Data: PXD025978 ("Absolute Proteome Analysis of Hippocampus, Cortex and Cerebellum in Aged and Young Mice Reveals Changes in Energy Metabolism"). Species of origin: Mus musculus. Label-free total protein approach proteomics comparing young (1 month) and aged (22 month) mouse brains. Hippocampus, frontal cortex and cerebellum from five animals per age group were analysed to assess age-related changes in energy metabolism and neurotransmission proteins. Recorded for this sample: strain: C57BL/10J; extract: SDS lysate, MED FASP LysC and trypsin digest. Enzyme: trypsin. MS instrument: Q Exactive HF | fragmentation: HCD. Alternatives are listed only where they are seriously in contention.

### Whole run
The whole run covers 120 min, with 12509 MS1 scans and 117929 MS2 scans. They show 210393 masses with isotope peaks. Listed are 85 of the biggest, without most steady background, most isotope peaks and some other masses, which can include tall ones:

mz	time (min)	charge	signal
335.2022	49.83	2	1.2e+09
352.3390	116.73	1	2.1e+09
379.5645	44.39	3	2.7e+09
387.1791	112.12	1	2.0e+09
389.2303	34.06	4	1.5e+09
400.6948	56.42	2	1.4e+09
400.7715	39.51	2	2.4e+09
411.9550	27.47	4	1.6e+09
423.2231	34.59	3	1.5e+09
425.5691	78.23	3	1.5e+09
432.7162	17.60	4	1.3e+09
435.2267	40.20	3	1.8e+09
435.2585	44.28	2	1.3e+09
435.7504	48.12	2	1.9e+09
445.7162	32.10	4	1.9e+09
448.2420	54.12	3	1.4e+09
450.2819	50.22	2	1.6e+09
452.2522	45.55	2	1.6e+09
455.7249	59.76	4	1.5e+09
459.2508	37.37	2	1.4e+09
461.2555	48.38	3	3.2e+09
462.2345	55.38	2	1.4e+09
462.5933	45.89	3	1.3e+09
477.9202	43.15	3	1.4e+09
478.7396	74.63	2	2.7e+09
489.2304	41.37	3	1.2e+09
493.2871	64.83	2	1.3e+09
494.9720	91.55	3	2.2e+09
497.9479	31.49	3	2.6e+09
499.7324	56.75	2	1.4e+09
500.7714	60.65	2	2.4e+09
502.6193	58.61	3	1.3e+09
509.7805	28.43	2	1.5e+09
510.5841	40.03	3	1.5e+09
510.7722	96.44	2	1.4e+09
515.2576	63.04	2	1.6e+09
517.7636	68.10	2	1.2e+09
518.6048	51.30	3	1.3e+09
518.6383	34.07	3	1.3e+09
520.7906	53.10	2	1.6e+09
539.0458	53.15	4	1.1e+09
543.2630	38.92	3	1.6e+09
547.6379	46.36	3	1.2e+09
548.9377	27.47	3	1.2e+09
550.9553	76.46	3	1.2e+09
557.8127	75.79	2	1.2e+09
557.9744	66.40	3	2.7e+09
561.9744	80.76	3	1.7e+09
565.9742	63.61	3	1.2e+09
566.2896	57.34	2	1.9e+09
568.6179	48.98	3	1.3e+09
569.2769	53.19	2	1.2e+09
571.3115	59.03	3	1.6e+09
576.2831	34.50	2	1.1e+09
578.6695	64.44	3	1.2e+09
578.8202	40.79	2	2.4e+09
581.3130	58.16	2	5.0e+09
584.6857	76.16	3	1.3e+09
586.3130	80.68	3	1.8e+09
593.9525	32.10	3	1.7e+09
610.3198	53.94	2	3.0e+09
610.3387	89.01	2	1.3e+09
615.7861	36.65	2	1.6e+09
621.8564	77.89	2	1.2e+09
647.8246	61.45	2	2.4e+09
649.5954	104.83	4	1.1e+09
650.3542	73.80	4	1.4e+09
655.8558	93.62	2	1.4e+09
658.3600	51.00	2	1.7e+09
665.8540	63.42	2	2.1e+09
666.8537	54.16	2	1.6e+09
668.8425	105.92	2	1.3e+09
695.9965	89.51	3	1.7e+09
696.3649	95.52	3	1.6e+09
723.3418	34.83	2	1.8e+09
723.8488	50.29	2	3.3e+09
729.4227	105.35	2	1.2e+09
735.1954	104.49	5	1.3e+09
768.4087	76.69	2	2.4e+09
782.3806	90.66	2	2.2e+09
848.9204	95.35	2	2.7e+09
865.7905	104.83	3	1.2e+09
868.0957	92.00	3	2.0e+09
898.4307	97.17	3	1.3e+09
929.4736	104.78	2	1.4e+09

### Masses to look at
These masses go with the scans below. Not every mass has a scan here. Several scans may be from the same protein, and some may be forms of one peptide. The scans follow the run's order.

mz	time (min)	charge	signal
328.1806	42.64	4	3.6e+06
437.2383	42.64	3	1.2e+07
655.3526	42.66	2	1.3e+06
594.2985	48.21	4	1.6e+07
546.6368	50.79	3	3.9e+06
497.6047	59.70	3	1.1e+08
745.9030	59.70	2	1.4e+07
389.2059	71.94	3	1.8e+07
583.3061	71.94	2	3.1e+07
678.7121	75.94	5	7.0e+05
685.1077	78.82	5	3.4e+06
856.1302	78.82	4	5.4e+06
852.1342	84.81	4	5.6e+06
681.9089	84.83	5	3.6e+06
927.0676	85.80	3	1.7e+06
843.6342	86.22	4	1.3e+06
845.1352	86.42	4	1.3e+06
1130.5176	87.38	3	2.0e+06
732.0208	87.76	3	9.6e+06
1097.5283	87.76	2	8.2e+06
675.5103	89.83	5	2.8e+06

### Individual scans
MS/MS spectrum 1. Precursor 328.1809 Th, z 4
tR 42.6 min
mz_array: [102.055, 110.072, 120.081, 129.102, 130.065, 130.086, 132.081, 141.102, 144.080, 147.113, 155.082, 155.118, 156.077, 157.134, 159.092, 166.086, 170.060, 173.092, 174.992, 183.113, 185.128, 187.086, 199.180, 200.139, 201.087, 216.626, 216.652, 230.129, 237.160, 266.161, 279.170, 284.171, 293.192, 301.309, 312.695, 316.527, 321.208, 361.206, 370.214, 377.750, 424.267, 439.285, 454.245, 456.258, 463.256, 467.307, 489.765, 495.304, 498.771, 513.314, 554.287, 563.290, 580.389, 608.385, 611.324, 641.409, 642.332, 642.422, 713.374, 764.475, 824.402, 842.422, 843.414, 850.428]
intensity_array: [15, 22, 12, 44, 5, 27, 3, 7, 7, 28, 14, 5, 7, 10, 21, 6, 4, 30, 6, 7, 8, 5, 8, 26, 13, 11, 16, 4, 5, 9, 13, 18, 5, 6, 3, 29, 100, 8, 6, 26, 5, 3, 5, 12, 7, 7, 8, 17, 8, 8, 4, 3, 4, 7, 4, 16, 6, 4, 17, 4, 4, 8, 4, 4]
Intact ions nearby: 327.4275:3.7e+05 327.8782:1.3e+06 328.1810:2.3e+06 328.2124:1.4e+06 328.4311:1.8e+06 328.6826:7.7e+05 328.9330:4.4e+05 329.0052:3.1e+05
Peptide: IAEAWARLDHK
How sure: 0.99
Source protein: Tubulin alpha-1A chain (Tuba1a, P68369) (or a close relative)
Explained peaks:
* 102.06 = Imm-E
* 110.07 = Imm-H
* 129.10 = y1-H2O
* 130.09 = y1-NH3
* 147.11 = y1
* 157.13 = a2
* 159.09 = Imm-W
* 185.13 = b2
* 266.16 = y2-H2O
* 284.17 = y2
* 361.21 = y6-H2O²⁺
* 370.21 = y6²⁺
* 454.25 = y7-H2O²⁺
* 456.26 = b8²⁺
* 463.26 = y7²⁺
* 489.77 = y8-H2O²⁺
* 498.77 = y8²⁺
* 554.29 = y9-H2O²⁺
* 563.29 = y9²⁺

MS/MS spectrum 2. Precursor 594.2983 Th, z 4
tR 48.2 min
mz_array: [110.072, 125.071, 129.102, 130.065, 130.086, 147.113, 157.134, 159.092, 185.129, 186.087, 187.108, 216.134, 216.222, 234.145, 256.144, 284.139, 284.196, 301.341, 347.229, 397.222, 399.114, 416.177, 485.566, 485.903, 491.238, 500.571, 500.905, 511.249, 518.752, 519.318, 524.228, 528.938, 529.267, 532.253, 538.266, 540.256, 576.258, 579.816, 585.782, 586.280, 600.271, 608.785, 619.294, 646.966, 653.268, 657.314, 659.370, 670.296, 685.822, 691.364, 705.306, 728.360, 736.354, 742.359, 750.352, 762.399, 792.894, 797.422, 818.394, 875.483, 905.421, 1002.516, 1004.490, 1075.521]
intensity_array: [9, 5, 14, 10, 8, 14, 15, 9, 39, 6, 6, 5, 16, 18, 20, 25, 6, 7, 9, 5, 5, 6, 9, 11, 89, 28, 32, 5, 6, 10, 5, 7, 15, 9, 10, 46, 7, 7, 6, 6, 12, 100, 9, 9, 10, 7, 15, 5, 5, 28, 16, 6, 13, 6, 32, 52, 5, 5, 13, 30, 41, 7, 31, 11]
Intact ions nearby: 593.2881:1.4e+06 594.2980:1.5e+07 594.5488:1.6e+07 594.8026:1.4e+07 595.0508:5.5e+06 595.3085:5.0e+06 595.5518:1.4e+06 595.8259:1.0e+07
Peptide: RYTCEQAARHPWIAGDTALSK
How sure: 0.99
Source protein: Calcium/calmodulin-dependent protein kinase type 1D (Camk1d, Q8BW96)
Explained peaks:
* 110.07 = Imm-H
* 129.10 = y1-H2O
* 130.09 = y1-NH3
* 147.11 = y1
* 157.13 = IA-CO internal
* 159.09 = Imm-W
* 185.13 = IA internal
* 216.13 = y2-H2O
* 234.15 = y2
* 256.14 = PW-CO internal
* 284.14 = PW internal
* 347.23 = y3
* 397.22 = PWI internal
* 500.57 = b12³⁺
* 500.91 = b12³⁺+i
* 519.32 = y5
* 524.23 = b4
* 538.27 = b13³⁺
* 540.26 = b9²⁺
* 579.82 = y11²⁺
* 600.27 = b10-NH3²⁺
* 608.79 = b10²⁺
* 619.29 = b16³⁺
* 653.27 = b5
* 657.31 = b11²⁺
* 691.36 = y7
* 750.35 = b12²⁺
* 762.40 = y8
* 797.42 = y15²⁺
* 875.48 = y9

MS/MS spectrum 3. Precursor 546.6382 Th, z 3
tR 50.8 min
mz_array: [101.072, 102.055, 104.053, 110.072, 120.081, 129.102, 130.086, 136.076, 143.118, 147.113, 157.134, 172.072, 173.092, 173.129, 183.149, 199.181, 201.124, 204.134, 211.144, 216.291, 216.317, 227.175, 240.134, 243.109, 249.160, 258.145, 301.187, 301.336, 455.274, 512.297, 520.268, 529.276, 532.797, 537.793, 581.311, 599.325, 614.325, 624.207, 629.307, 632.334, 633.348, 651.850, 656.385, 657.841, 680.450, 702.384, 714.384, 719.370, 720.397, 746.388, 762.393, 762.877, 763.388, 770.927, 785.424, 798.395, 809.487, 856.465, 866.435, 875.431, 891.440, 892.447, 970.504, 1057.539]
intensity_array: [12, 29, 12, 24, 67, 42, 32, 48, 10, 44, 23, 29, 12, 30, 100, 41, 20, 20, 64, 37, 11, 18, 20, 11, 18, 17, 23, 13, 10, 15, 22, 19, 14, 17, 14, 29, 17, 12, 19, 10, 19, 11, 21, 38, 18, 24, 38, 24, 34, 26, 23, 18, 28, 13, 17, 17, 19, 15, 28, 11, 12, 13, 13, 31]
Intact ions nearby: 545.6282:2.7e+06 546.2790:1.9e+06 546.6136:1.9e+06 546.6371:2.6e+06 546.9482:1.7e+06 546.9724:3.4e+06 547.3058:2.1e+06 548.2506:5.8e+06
Peptide: PLLSGISNAEARQPGK
How sure: 0.99
Source protein: Double-stranded RNA-specific editase 1 (Adarb1, Q91ZS8)
Explained peaks:
* 101.07 = Imm-Q
* 102.06 = Imm-E
* 129.10 = y1-H2O
* 130.09 = y1-NH3
* 147.11 = y1
* 183.15 = a2
* 204.13 = y2
* 211.14 = b2
* 240.13 = LSG-H2O internal
* 258.15 = LSG internal
* 301.19 = y3
* 520.27 = y10-H2O²⁺
* 529.28 = y10²⁺
* 614.33 = y12²⁺
* 656.39 = y6
* 657.84 = y13²⁺
* 714.38 = y14²⁺
* 770.93 = y15²⁺
* 785.42 = y7
* 856.47 = y8
* 970.50 = y9
* 1057.54 = y10

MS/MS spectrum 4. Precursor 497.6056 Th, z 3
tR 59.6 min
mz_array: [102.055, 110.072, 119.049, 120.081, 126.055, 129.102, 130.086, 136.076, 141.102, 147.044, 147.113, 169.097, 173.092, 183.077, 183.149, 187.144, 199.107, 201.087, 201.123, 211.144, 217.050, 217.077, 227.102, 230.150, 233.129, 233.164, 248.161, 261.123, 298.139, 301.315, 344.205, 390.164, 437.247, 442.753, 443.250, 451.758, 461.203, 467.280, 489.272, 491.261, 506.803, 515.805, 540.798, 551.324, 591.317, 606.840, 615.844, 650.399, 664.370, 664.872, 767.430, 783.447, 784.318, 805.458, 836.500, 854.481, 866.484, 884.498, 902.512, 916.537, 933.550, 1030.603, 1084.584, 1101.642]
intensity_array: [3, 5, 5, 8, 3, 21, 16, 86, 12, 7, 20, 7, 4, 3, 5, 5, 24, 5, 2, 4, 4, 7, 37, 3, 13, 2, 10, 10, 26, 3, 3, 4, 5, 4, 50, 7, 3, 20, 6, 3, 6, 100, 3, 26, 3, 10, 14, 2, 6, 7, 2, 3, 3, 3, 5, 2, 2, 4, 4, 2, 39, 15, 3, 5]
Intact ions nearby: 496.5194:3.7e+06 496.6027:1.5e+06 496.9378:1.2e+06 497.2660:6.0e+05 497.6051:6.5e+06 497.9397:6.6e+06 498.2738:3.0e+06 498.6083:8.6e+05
Peptide: YPEAPPSVRFVTK
How sure: 0.99
Source protein: Ubiquitin-conjugating enzyme E2 variant 2 (Ube2v2, Q9D2M8)
Explained peaks:
* 102.06 = Imm-E
* 120.08 = Imm-F
* 129.10 = y1-H2O
* 130.09 = y1-NH3
* 136.08 = Imm-Y
* 141.10 = AP-CO internal
* 147.11 = y1
* 169.10 = AP internal
* 173.09 = EA-CO internal
* 183.08 = EA-H2O internal
* 199.11 = PE-CO internal
* 201.09 = EA internal
* 201.12 = VT internal
* 227.10 = PE internal
* 230.15 = y2-H2O
* 233.13 = a2
* 248.16 = y2
* 261.12 = b2
* 298.14 = PEA internal
* 390.16 = b3
* 443.25 = y12³⁺
* 461.20 = b4
* 467.28 = y8²⁺
* 506.80 = y9-H2O²⁺
* 515.81 = y9²⁺
* 551.32 = y10²⁺
* 606.84 = y11-H2O²⁺
* 615.84 = y11²⁺
* 650.40 = y5
* 664.37 = y12²⁺
* 664.87 = y12²⁺+i
* 836.50 = y7
* 933.55 = y8
* 1030.60 = y9
* 1101.64 = y10

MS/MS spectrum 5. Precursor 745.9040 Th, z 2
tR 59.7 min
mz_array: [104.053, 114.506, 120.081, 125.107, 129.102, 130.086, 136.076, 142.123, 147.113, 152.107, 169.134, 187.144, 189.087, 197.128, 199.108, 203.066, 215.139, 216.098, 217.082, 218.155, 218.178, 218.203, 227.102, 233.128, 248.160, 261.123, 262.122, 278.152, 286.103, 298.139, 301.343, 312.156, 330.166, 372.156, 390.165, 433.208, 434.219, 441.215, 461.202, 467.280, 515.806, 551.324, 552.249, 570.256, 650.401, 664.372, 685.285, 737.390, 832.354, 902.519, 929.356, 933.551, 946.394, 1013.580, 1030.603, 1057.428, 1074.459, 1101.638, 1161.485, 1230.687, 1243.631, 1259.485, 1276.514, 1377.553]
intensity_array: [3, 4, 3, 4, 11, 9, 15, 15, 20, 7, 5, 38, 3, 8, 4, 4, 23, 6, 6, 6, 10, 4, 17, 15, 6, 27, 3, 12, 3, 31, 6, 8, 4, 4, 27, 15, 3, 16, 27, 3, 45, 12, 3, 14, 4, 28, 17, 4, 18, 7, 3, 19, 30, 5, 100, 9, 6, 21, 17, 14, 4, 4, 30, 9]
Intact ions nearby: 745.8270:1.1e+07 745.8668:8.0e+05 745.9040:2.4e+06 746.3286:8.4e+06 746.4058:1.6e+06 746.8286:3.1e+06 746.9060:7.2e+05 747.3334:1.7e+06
Same neutral mass as scan 4, in a different charge state and at about the same time. Recurring here: scan 4's y5, y8, y8²⁺, y9, y9²⁺, y10, y10²⁺ and y12²⁺.
Peptide: YPEAPPSVRFVTK
How sure: 0.99
Source protein: Ubiquitin-conjugating enzyme E2 variant 2 (Ube2v2, Q9D2M8)
Explained peaks:
* 120.08 = Imm-F
* 129.10 = y1-H2O
* 130.09 = y1-NH3
* 136.08 = Imm-Y
* 147.11 = y1
* 199.11 = PE-CO internal
* 227.10 = PE internal
* 233.13 = a2
* 248.16 = y2
* 261.12 = b2
* 298.14 = PEA internal
* 372.16 = b3-H2O
* 390.17 = b3
* 433.21 = a4
* 461.20 = b4
* 467.28 = y8²⁺
* 515.81 = y9²⁺
* 551.32 = y10²⁺
* 650.40 = y5
* 664.37 = y12²⁺
* 737.39 = parent-NH3²⁺
* 933.55 = y8
* 1013.58 = y9-NH3
* 1030.60 = y9
* 1101.64 = y10
* 1230.69 = y11
Likely also present: LTDSQNFDEYMK (2+), giving b2 215.14, y2 278.15, b3 330.17, y3 441.22, y4 570.26, y5 685.29, y6 832.35, y7 946.39, y8 1074.46, y9 1161.49, y10 1276.51, y11 1377.55

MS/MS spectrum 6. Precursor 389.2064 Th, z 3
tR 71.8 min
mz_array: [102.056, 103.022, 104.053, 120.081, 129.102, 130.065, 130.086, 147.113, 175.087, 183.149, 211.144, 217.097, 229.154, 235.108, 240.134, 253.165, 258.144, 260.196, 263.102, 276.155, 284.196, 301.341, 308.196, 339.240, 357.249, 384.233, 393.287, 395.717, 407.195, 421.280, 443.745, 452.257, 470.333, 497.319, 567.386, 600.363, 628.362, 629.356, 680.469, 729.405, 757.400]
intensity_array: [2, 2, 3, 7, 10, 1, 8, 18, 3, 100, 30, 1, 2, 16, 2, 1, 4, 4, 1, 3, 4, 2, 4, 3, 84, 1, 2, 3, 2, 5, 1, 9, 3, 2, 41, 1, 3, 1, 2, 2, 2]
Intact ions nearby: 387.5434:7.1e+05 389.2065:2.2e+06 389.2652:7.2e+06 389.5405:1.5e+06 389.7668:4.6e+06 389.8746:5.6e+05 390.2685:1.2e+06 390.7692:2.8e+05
Peptide: DFIRNLMEK
How sure: 0.99
Source protein: Calcium/calmodulin-dependent protein kinase type 1D (Camk1d, Q8BW96)
Explained peaks:
* 102.06 = Imm-E
* 104.05 = Imm-M
* 120.08 = Imm-F
* 129.10 = y1-H2O
* 130.09 = y1-NH3
* 147.11 = y1
* 235.11 = a2
* 258.14 = y2-H2O
* 263.10 = b2
* 276.16 = y2
* 395.72 = y6²⁺
* 407.20 = y3
* 443.75 = y7-NH3²⁺
* 452.26 = y7²⁺

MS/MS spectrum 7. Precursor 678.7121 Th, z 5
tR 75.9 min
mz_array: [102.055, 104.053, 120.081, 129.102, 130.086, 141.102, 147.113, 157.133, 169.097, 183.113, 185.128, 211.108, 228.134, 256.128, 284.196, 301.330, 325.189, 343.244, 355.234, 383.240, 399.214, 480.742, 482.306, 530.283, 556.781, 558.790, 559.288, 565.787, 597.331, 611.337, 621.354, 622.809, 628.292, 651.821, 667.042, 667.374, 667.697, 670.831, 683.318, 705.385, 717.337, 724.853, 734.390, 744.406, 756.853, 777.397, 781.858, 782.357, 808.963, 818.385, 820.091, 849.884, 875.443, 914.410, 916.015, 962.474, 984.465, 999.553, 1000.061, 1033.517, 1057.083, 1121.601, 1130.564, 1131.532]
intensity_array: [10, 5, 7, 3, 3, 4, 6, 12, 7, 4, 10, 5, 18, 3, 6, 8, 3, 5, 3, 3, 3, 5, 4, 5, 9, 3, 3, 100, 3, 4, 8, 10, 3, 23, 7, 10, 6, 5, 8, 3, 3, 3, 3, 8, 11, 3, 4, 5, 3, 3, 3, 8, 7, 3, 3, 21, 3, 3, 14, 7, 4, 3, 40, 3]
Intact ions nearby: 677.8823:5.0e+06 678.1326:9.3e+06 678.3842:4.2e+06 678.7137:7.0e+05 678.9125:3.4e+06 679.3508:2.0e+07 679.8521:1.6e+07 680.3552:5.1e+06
Peptide: RAFVHWYVGEGMEEGEFSEAREDM[Oxidation]AALEK
How sure: 0.90
Source protein: Tubulin alpha-1A chain (Tuba1a, P68369) (or a close relative)
Explained peaks:
* 102.06 = Imm-E
* 104.05 = Imm-M
* 120.08 = Imm-F
* 129.10 = y1-H2O
* 130.09 = y1-NH3
* 147.11 = y1
* 399.21 = b6²⁺
* 480.74 = b7²⁺
* 530.28 = b8²⁺
* 558.79 = b9²⁺
* 559.29 = b9²⁺+i
* 611.34 = b5
* 651.82 = b11²⁺
* 683.32 = y12²⁺
* 717.34 = b12²⁺
* 724.85 = y13-CH4SO²⁺
* 756.85 = y13²⁺
* 781.86 = b13²⁺
* 782.36 = b13²⁺+i
* 849.88 = y15²⁺
* 914.41 = y16²⁺
Likely also present: INPASMFDVHVK (2+), giving b2 228.13, b3 325.19, y3 383.24, y4 482.31, y5 597.33, y6 744.41, y7 875.44, y8 962.47, y9 1033.52, y10 1130.56

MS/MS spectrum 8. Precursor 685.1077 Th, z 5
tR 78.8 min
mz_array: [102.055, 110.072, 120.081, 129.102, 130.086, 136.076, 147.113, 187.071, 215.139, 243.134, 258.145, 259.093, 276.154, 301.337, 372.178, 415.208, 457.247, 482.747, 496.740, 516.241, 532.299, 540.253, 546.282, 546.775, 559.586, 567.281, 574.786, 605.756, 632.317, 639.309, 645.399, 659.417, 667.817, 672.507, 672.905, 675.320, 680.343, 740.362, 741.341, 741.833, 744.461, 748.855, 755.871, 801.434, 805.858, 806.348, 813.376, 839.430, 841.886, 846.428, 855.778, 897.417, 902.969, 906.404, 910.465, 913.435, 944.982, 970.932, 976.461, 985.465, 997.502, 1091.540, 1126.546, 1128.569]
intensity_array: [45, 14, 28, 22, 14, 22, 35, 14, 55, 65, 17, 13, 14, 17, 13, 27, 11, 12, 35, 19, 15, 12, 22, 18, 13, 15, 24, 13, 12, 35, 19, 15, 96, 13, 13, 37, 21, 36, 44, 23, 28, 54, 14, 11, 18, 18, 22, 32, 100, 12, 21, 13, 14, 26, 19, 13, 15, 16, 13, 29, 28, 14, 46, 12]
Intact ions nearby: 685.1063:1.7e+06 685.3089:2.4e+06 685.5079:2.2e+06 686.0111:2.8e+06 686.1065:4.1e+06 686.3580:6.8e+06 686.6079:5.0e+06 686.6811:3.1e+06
Compared with scan 7, the neutral mass is about 31.98 Da heavier. Shared peaks include that scan's y1. Moved by the same mass, divided by the ion's charge: scan 7's b6²⁺ to 415.21, b7²⁺ to 496.74, b8²⁺ to 546.28, b9²⁺ to 574.79, b11²⁺ to 667.82.
Peptide: RAFVHW[Dioxidation]YVGEGM[Oxidation]EEGEFSEAREDMAALEK
How sure: 0.85
Source protein: Tubulin alpha-1A chain (Tuba1a, P68369) (or a close relative)
Explained peaks:
* 102.06 = Imm-E
* 110.07 = Imm-H
* 120.08 = Imm-F
* 129.10 = y1-H2O
* 130.09 = y1-NH3
* 136.08 = Imm-Y
* 147.11 = y1
* 187.07 = GE internal
* 215.14 = LE-CO internal
* 243.13 = LE internal
* 258.15 = y2-H2O
* 259.09 = EE internal
* 276.15 = y2
* 415.21 = b6²⁺
* 496.74 = b7²⁺
* 546.28 = b8²⁺
* 567.28 = y10²⁺
* 574.79 = b9²⁺
* 639.31 = b10²⁺
* 667.82 = b11²⁺
* 675.32 = y12²⁺
* 741.34 = b12²⁺
* 748.86 = y13²⁺
* 805.86 = b13²⁺
* 813.38 = y14²⁺
* 841.89 = y15²⁺
* 906.40 = y16²⁺
* 970.93 = y17²⁺
* 1091.54 = b8

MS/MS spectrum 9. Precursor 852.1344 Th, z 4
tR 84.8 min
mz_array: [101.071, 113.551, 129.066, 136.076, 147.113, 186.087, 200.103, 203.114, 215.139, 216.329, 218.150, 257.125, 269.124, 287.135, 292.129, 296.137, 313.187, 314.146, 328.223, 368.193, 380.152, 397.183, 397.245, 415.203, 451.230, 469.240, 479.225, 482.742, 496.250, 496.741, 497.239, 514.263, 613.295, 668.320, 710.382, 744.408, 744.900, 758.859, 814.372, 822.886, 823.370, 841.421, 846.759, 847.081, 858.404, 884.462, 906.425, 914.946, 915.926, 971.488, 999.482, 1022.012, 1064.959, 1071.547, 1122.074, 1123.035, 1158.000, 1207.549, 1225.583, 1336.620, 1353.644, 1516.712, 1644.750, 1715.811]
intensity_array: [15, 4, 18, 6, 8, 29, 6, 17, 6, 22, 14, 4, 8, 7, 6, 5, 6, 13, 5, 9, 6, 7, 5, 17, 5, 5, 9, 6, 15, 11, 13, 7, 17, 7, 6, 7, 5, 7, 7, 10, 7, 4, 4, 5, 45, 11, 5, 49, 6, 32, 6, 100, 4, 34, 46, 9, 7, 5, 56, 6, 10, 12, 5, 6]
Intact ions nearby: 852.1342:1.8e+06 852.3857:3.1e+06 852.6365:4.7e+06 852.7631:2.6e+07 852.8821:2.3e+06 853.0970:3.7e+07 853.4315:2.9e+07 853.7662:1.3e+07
Peptide: RAFVHW[Dioxidation]YVGEGMEEGEFSEAREDMAALEK
How sure: 0.35
Source protein: Tubulin alpha-1A chain (Tuba1a, P68369) (or a close relative), if the peptide is right
Explained peaks:
* 136.08 = Imm-Y
* 147.11 = y1
* 415.20 = b6²⁺
* 496.74 = b7²⁺
* 497.24 = b7²⁺+i
* 906.43 = y8
* 1064.96 = y19²⁺
* 1158.00 = y21²⁺

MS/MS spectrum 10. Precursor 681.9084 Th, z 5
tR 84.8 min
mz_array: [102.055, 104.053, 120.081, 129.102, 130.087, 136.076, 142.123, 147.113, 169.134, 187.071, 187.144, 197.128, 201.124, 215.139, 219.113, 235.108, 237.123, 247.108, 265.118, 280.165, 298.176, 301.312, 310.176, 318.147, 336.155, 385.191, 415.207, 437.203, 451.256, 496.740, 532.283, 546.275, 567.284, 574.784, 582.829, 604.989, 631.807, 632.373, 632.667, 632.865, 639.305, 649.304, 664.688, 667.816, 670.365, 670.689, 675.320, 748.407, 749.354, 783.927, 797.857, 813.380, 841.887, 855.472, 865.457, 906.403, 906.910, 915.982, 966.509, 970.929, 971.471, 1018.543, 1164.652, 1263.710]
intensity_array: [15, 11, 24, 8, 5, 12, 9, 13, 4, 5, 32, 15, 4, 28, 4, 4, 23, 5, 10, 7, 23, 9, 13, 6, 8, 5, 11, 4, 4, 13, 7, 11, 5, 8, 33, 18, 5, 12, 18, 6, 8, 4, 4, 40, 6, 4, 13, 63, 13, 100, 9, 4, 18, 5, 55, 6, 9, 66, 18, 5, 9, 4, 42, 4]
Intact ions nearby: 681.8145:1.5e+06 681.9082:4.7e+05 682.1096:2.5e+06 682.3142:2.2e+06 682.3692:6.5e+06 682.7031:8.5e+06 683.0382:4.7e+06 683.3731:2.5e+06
Against scan 8, this peptide measures about 16.00 Da lighter. Recurring here: scan 8's b11²⁺, y1, y10²⁺, y12²⁺, y14²⁺, y15²⁺, y16²⁺ and y17²⁺. Moved by the same mass, divided by the ion's charge: scan 8's b13²⁺ to 797.86.
Peptide: RAFVHW[Dioxidation]YVGEGMEEGEFSEAREDMAALEK
How sure: 0.80
Source protein: Tubulin alpha-1A chain (Tuba1a, P68369) (or a close relative), if the peptide is right
Explained peaks:
* 102.06 = Imm-E
* 104.05 = Imm-M
* 120.08 = Imm-F
* 129.10 = y1-H2O
* 130.09 = y1-NH3
* 136.08 = Imm-Y
* 147.11 = y1
* 415.21 = b6²⁺
* 496.74 = b7²⁺
* 546.28 = b8²⁺
* 567.28 = y10²⁺
* 574.78 = b9²⁺
* 631.81 = y11²⁺
* 639.31 = b10²⁺
* 667.82 = b11²⁺
* 675.32 = y12²⁺
* 797.86 = b13²⁺
* 813.38 = y14²⁺
* 841.89 = y15²⁺
* 906.40 = y16²⁺
* 906.91 = y16²⁺+i
* 970.93 = y17²⁺

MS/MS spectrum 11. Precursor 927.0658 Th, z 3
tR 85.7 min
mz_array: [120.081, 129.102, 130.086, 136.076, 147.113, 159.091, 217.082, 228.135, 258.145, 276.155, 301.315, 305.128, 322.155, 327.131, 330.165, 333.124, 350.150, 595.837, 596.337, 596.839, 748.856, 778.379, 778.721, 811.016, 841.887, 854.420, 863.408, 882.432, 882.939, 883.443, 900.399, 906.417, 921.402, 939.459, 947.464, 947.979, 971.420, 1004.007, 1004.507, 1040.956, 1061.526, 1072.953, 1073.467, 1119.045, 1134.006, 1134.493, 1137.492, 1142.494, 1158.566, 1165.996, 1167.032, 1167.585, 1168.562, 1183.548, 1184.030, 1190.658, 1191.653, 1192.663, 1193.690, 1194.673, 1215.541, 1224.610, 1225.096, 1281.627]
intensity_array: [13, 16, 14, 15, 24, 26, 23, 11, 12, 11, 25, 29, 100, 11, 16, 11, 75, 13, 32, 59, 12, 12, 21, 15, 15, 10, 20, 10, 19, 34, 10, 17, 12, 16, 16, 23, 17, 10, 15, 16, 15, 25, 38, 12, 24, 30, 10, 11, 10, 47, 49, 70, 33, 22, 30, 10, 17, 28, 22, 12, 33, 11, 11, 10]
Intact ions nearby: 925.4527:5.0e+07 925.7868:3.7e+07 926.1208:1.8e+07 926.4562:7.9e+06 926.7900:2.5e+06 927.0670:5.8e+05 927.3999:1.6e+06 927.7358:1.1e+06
Against scan 8, this peptide measures about 642.33 Da lighter. Shared peaks include that scan's y1, y2, y13²⁺ and y15²⁺.
Peptide: WYVGEGM[Oxidation]EEGEFSEAREDMAALEK
How sure: 0.90
Source protein: Tubulin alpha-1A chain (Tuba1a, P68369) (or a close relative)
Explained peaks:
* 120.08 = Imm-F
* 129.10 = y1-H2O
* 130.09 = y1-NH3
* 136.08 = Imm-Y
* 147.11 = y1
* 159.09 = Imm-W
* 258.15 = y2-H2O
* 276.16 = y2
* 322.16 = a2
* 350.15 = b2
* 748.86 = y13²⁺
* 841.89 = y15²⁺
* 906.42 = y8
* 921.40 = parent-NH3³⁺
* 1040.96 = y19-CH4SO²⁺
* 1072.95 = y19²⁺
* 1137.49 = y20²⁺
* 1166.00 = y21²⁺
* 1215.54 = y22²⁺

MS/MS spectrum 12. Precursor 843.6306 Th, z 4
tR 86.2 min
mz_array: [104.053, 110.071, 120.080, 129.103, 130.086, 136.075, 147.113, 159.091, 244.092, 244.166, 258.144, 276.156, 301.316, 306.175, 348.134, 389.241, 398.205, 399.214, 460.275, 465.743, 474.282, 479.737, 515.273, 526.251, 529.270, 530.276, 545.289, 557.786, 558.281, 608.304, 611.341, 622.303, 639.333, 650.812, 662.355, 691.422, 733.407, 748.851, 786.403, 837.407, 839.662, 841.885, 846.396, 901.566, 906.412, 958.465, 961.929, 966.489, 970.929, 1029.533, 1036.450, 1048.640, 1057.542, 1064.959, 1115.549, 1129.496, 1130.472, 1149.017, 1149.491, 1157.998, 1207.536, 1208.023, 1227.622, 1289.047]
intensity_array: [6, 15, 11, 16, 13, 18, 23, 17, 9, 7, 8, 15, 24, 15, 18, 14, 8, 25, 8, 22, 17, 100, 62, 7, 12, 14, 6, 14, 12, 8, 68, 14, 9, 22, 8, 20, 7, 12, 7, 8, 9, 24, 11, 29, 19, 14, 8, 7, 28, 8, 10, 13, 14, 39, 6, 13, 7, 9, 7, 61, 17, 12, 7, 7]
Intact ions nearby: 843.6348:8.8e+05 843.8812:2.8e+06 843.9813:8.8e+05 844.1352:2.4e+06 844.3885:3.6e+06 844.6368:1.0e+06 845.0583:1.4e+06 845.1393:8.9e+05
Compared with scan 8, the neutral mass is about 50.01 Da lighter. Shared peaks include that scan's y1, y2, y13²⁺, y15²⁺ and y17²⁺.
Peptide: RAFVHW[Oxidation]YVGE[Dehydrated]GMEEGEFSEAREDMAALEK
How sure: 0.80
Source protein: Tubulin alpha-1A chain (Tuba1a, P68369) (or a close relative), if the peptide is right
Explained peaks:
* 104.05 = Imm-M
* 110.07 = Imm-H
* 120.08 = Imm-F
* 129.10 = y1-H2O
* 130.09 = y1-NH3
* 136.08 = Imm-Y
* 147.11 = y1
* 159.09 = Imm-W
* 258.14 = y2-H2O
* 276.16 = y2
* 306.18 = b5²⁺
* 389.24 = y3
* 398.21 = b6-H2O²⁺
* 460.28 = y4
* 474.28 = b4
* 479.74 = b7-H2O²⁺
* 529.27 = b8-H2O²⁺
* 557.79 = b9-H2O²⁺
* 611.34 = b5
* 622.30 = b10²⁺
* 650.81 = b11²⁺
* 662.36 = y6
* 748.85 = y13²⁺
* 841.89 = y15²⁺
* 958.47 = b7-H2O
* 961.93 = y17-H2O²⁺
* 970.93 = y17²⁺
* 1036.45 = y18²⁺
* 1057.54 = b8-H2O
* 1064.96 = y19²⁺
* 1115.55 = b9-NH3

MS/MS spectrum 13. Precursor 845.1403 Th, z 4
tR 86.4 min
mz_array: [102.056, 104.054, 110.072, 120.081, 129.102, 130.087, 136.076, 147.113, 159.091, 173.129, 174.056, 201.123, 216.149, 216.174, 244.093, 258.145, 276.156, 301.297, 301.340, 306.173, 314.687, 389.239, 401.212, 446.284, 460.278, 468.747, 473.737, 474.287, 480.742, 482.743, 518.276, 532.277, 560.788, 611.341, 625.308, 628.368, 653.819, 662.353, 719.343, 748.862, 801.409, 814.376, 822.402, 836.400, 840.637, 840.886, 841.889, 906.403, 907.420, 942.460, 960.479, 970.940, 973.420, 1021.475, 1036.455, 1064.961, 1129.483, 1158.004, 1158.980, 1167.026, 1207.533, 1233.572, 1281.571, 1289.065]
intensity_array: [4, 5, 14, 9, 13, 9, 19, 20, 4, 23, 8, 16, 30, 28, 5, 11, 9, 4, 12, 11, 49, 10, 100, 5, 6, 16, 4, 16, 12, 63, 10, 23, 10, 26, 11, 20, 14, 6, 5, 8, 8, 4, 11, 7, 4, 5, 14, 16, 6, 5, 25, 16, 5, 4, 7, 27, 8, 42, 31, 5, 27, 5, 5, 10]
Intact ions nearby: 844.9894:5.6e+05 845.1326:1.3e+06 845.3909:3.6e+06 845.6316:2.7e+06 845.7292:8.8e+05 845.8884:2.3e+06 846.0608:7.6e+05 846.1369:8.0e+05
Compared with scan 8, this peptide measures about 43.97 Da lighter. Shared peaks include scan 8's y1, y2, y13²⁺, y15²⁺, y16²⁺ and y17²⁺. Shifted by that mass, divided by the ion's charge: that scan's b12²⁺ to 719.34.
Peptide: RAFVHW[Trp->Kynurenin]YVGEGMEEGEFSEAREDMAALEK
How sure: 0.90
Source protein: Tubulin alpha-1A chain (Tuba1a, P68369) (or a close relative)
Explained peaks:
* 102.06 = Imm-E
* 104.05 = Imm-M
* 110.07 = Imm-H
* 120.08 = Imm-F
* 129.10 = y1-H2O
* 130.09 = y1-NH3
* 136.08 = Imm-Y
* 147.11 = y1
* 159.09 = Imm-W
* 244.09 = GEG internal
* 258.15 = y2-H2O
* 276.16 = y2
* 306.17 = b5²⁺
* 389.24 = y3
* 401.21 = b6²⁺
* 446.28 = a4
* 460.28 = y4
* 473.74 = b7-H2O²⁺
* 474.29 = b4
* 482.74 = b7²⁺
* 532.28 = b8²⁺
* 560.79 = b9²⁺
* 611.34 = b5
* 625.31 = b10²⁺
* 653.82 = b11²⁺
* 662.35 = y6
* 719.34 = b12²⁺
* 748.86 = y13²⁺
* 801.41 = b6
* 840.64 = parent-H2O⁴⁺
* 840.89 = parent-NH3⁴⁺
* 841.89 = y15²⁺
* 906.40 = y16²⁺
* 970.94 = y17²⁺
* 973.42 = b25³⁺
* 1036.46 = y18²⁺
* 1064.96 = y19²⁺
* 1129.48 = y20²⁺
* 1158.00 = y21²⁺
* 1207.53 = y22²⁺
* 1289.07 = y23²⁺

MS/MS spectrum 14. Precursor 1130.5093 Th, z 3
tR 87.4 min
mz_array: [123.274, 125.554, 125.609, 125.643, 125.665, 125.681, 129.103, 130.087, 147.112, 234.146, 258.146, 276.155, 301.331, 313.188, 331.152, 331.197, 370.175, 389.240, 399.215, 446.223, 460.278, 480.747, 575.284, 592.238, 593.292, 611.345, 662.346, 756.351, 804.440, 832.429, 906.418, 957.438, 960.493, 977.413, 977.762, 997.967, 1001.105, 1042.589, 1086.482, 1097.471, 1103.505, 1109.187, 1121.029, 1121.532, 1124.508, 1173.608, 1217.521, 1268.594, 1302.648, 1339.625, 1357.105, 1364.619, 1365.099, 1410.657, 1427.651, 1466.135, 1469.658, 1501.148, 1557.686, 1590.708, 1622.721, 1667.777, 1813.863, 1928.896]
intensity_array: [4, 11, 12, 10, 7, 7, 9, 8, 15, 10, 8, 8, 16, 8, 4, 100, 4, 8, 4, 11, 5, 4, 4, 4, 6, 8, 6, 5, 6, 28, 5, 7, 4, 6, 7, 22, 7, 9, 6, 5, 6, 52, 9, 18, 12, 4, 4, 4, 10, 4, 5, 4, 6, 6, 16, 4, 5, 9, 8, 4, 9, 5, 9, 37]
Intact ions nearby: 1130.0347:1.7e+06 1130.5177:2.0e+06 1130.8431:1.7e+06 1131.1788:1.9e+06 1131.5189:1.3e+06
The same neutral mass as scan 7, in a different charge state, but 11 min later. A modification may sit on another residue here, which would move the fragments between the two sites. Shared peaks include scan 7's b5, b6²⁺, b7²⁺ and y1.
Peptide: RAFVHWYVGEGM[Oxidation]EEGEFSEAREDMAALEK
How sure: 0.75
Next best: RAFVHWYVGEGMEEGEFSEAREDM[Oxidation]AALEK (confidence 0.15)
The doubt is over which residue is modified.
Source protein: Tubulin alpha-1A chain (Tuba1a, P68369) (or a close relative)
Explained peaks (best match):
* 129.10 = y1-H2O
* 130.09 = y1-NH3
* 147.11 = y1
* 258.15 = y2-H2O
* 276.16 = y2
* 389.24 = y3
* 399.22 = b6²⁺
* 460.28 = y4
* 480.75 = b7²⁺
* 611.35 = b5
* 662.35 = y6
* 906.42 = y8
* 960.49 = b7
* 1109.19 = parent-CH4SO³⁺
* 1124.51 = parent-H2O³⁺
* 1302.65 = b11
* 1501.15 = b26²⁺
* 1557.69 = b27²⁺
Likely also present: YREVNGLPIMESNYFDPSK (2+), giving y2 234.15, y3 331.20, y4 446.22, y5 593.29, b7 832.43, y8 957.44, y9 1086.48, b10 1173.61, y10 1217.52, y12 1427.65, b15 1813.86, b16 1928.90

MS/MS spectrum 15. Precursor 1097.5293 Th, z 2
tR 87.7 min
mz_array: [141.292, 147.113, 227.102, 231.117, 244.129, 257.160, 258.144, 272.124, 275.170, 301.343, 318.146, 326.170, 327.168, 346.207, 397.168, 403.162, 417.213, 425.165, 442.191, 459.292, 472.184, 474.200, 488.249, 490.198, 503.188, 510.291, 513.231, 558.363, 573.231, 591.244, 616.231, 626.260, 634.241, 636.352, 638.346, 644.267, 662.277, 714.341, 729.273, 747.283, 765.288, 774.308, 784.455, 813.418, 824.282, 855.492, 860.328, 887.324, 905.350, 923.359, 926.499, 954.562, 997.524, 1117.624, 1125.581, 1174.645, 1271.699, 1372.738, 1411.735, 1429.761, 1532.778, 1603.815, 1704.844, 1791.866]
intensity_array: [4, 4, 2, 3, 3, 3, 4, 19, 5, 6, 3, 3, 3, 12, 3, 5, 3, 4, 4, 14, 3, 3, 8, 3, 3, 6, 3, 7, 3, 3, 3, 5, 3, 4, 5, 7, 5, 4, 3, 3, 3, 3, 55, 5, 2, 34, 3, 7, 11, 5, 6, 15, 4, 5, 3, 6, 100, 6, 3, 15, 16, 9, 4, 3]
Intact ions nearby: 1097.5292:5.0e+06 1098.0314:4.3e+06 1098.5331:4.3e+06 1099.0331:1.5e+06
Peptide: GDVMSTACGTPGYVAPEVLAQK
How sure: 0.99
Source protein: Calcium/calmodulin-dependent protein kinase type 1D (Camk1d, Q8BW96)
Explained peaks:
* 147.11 = y1
* 227.10 = PE internal
* 231.12 = VM internal
* 244.13 = a3
* 257.16 = y2-H2O
* 258.14 = y2-NH3
* 272.12 = b3
* 275.17 = y2
* 318.15 = VMS internal
* 326.17 = PEV internal
* 346.21 = y3
* 403.16 = b4
* 417.21 = PGYV internal
* 459.29 = y4
* 472.18 = b5-H2O
* 488.25 = PGYVA internal
* 490.20 = b5
* 510.29 = PEVLA internal
* 558.36 = y5
* 573.23 = b6-H2O
* 591.24 = b6
* 636.35 = y12²⁺
* 638.35 = PEVLAQ internal
* 644.27 = b7-H2O
* 662.28 = b7
* 747.28 = b8-H2O
* 765.29 = b8
* 784.46 = y7
* 855.49 = y8
* 905.35 = b10-H2O
* 923.36 = b10
* 954.56 = y9
* 1117.62 = y10
* 1174.65 = y11
* 1271.70 = y12
* 1372.74 = y13
* 1429.76 = y14
* 1532.78 = y15
* 1603.82 = y16
* 1704.84 = y17

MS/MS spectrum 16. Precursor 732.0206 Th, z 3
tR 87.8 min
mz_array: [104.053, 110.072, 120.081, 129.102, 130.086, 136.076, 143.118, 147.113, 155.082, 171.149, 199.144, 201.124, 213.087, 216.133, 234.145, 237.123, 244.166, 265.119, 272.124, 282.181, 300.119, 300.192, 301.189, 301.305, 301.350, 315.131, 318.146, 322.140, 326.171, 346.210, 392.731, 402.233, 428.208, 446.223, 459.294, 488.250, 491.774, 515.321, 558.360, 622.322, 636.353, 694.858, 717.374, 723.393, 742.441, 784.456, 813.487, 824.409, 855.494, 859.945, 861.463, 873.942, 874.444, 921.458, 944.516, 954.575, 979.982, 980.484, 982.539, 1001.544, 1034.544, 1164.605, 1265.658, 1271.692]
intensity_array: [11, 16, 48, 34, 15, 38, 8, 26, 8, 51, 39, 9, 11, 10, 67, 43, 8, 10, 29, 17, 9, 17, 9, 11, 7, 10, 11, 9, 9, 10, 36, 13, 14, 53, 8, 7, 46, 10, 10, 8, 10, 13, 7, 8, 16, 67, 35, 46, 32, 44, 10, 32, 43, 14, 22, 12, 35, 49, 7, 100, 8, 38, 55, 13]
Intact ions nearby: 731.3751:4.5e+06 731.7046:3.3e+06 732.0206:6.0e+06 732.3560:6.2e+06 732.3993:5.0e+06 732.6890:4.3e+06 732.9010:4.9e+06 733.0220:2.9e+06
Same neutral mass as scan 15, at another charge and at about the same time. Shared peaks include that scan's y1, y3, y4, y5, y7, y8, y12 and y12²⁺.
Peptide: GDVMSTACGTPGYVAPEVLAQK
How sure: 0.90
Source protein: Calcium/calmodulin-dependent protein kinase type 1D (Camk1d, Q8BW96)
Explained peaks:
* 104.05 = Imm-M
* 129.10 = y1-H2O
* 130.09 = y1-NH3
* 136.08 = Imm-Y
* 147.11 = y1
* 272.12 = b3
* 318.15 = VMS internal
* 326.17 = PEV internal
* 346.21 = y3
* 392.73 = y7²⁺
* 459.29 = y4
* 488.25 = PGYVA internal
* 558.36 = y5
* 636.35 = y12²⁺
* 784.46 = y7
* 855.49 = y8
* 1271.69 = y12

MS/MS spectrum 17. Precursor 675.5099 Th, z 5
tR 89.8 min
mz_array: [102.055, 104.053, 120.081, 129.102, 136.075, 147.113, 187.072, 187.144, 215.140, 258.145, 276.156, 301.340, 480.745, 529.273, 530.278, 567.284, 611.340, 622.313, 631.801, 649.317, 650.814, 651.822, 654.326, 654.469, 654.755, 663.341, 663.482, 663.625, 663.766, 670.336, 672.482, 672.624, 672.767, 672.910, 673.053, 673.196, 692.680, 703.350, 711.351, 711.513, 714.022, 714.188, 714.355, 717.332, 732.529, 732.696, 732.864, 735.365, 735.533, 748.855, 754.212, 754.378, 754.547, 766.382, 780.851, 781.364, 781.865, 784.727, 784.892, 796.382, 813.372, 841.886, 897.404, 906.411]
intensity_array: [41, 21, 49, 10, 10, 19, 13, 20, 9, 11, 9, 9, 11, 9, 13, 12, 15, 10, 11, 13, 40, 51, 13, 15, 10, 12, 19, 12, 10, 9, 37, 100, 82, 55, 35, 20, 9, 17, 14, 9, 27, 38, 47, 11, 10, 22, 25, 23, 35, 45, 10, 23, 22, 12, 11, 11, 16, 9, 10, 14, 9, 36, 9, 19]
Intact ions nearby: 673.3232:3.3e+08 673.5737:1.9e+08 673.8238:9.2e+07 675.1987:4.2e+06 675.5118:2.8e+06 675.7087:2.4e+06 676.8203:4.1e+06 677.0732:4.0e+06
Compared with scan 13, this peptide measures about 4.02 Da lighter. The peaks in common include that scan's b5, y1, y2, y13²⁺ and y15²⁺. Moved by the same mass, divided by the ion's charge: scan 13's b7²⁺ to 480.75, b8²⁺ to 530.28, b11²⁺ to 651.82.
Peptide: RAFVHWYVGEGMEEGEFSEAREDMAALEK
How sure: 0.98
Source protein: Tubulin alpha-1A chain (Tuba1a, P68369) (or a close relative)
Explained peaks:
* 102.06 = Imm-E
* 104.05 = Imm-M
* 120.08 = Imm-F
* 129.10 = y1-H2O
* 136.08 = Imm-Y
* 147.11 = y1
* 258.15 = y2-H2O
* 276.16 = y2
* 480.75 = b7²⁺
* 530.28 = b8²⁺
* 567.28 = y10²⁺
* 611.34 = b5
* 631.80 = y11²⁺
* 651.82 = b11²⁺
* 748.86 = y13²⁺
* 781.87 = b13²⁺
* 813.37 = y14²⁺
* 841.89 = y15²⁺
* 897.40 = y16-H2O²⁺

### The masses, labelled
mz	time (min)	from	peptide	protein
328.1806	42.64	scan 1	IAEAWARLDHK	Tuba1a (or a close relative)
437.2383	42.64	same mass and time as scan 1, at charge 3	IAEAWARLDHK	Tuba1a (or a close relative)
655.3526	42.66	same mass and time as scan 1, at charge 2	IAEAWARLDHK	Tuba1a (or a close relative)
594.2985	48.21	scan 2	RYTCEQAARHPWIAGDTALSK	Camk1d
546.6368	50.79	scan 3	PLLSGISNAEARQPGK	Adarb1
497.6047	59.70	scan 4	YPEAPPSVRFVTK	Ube2v2
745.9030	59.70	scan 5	YPEAPPSVRFVTK	Ube2v2
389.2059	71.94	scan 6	DFIRNLMEK	Camk1d
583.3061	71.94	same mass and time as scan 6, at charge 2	DFIRNLMEK	Camk1d
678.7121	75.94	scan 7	RAFVHWYVGEGMEEGEFSEAREDM[Oxidation]AALEK	Tuba1a (or a close relative)
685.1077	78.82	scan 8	RAFVHW[Dioxidation]YVGEGM[Oxidation]EEGEFSEAREDMAALEK	Tuba1a (or a close relative)
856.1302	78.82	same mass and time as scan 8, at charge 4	RAFVHW[Dioxidation]YVGEGM[Oxidation]EEGEFSEAREDMAALEK	Tuba1a (or a close relative)
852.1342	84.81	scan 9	RAFVHW[Dioxidation]YVGEGMEEGEFSEAREDMAALEK (only a guess)	Tuba1a (or a close relative), if the peptide is right
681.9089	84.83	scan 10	RAFVHW[Dioxidation]YVGEGMEEGEFSEAREDMAALEK (uncertain)	Tuba1a (or a close relative), if the peptide is right
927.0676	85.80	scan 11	WYVGEGM[Oxidation]EEGEFSEAREDMAALEK	Tuba1a (or a close relative)
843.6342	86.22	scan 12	RAFVHW[Oxidation]YVGE[Dehydrated]GMEEGEFSEAREDMAALEK (uncertain)	Tuba1a (or a close relative), if the peptide is right
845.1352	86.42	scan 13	RAFVHW[Trp->Kynurenin]YVGEGMEEGEFSEAREDMAALEK	Tuba1a (or a close relative)
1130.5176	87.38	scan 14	RAFVHWYVGEGM[Oxidation]EEGEFSEAREDMAALEK (site uncertain)	Tuba1a (or a close relative)
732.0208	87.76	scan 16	GDVMSTACGTPGYVAPEVLAQK	Camk1d
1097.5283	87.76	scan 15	GDVMSTACGTPGYVAPEVLAQK	Camk1d
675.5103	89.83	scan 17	RAFVHWYVGEGMEEGEFSEAREDMAALEK	Tuba1a (or a close relative)

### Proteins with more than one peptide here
- Scans 1, 7, 8, 11, 13, 14 and 17: 3 peptides of Tubulin alpha-1A chain (Tuba1a, P68369). These scans cover residues 384-394 and 402-430 of its 451 residues. Each could also come from a close relative. Scans 9, 10 and 12 may belong here too.
- Scans 2, 6, 15 and 16: 3 peptides of Calcium/calmodulin-dependent protein kinase type 1D (Camk1d, Q8BW96). These scans cover residues 175-196, 254-262 and 267-287 of its 385 residues.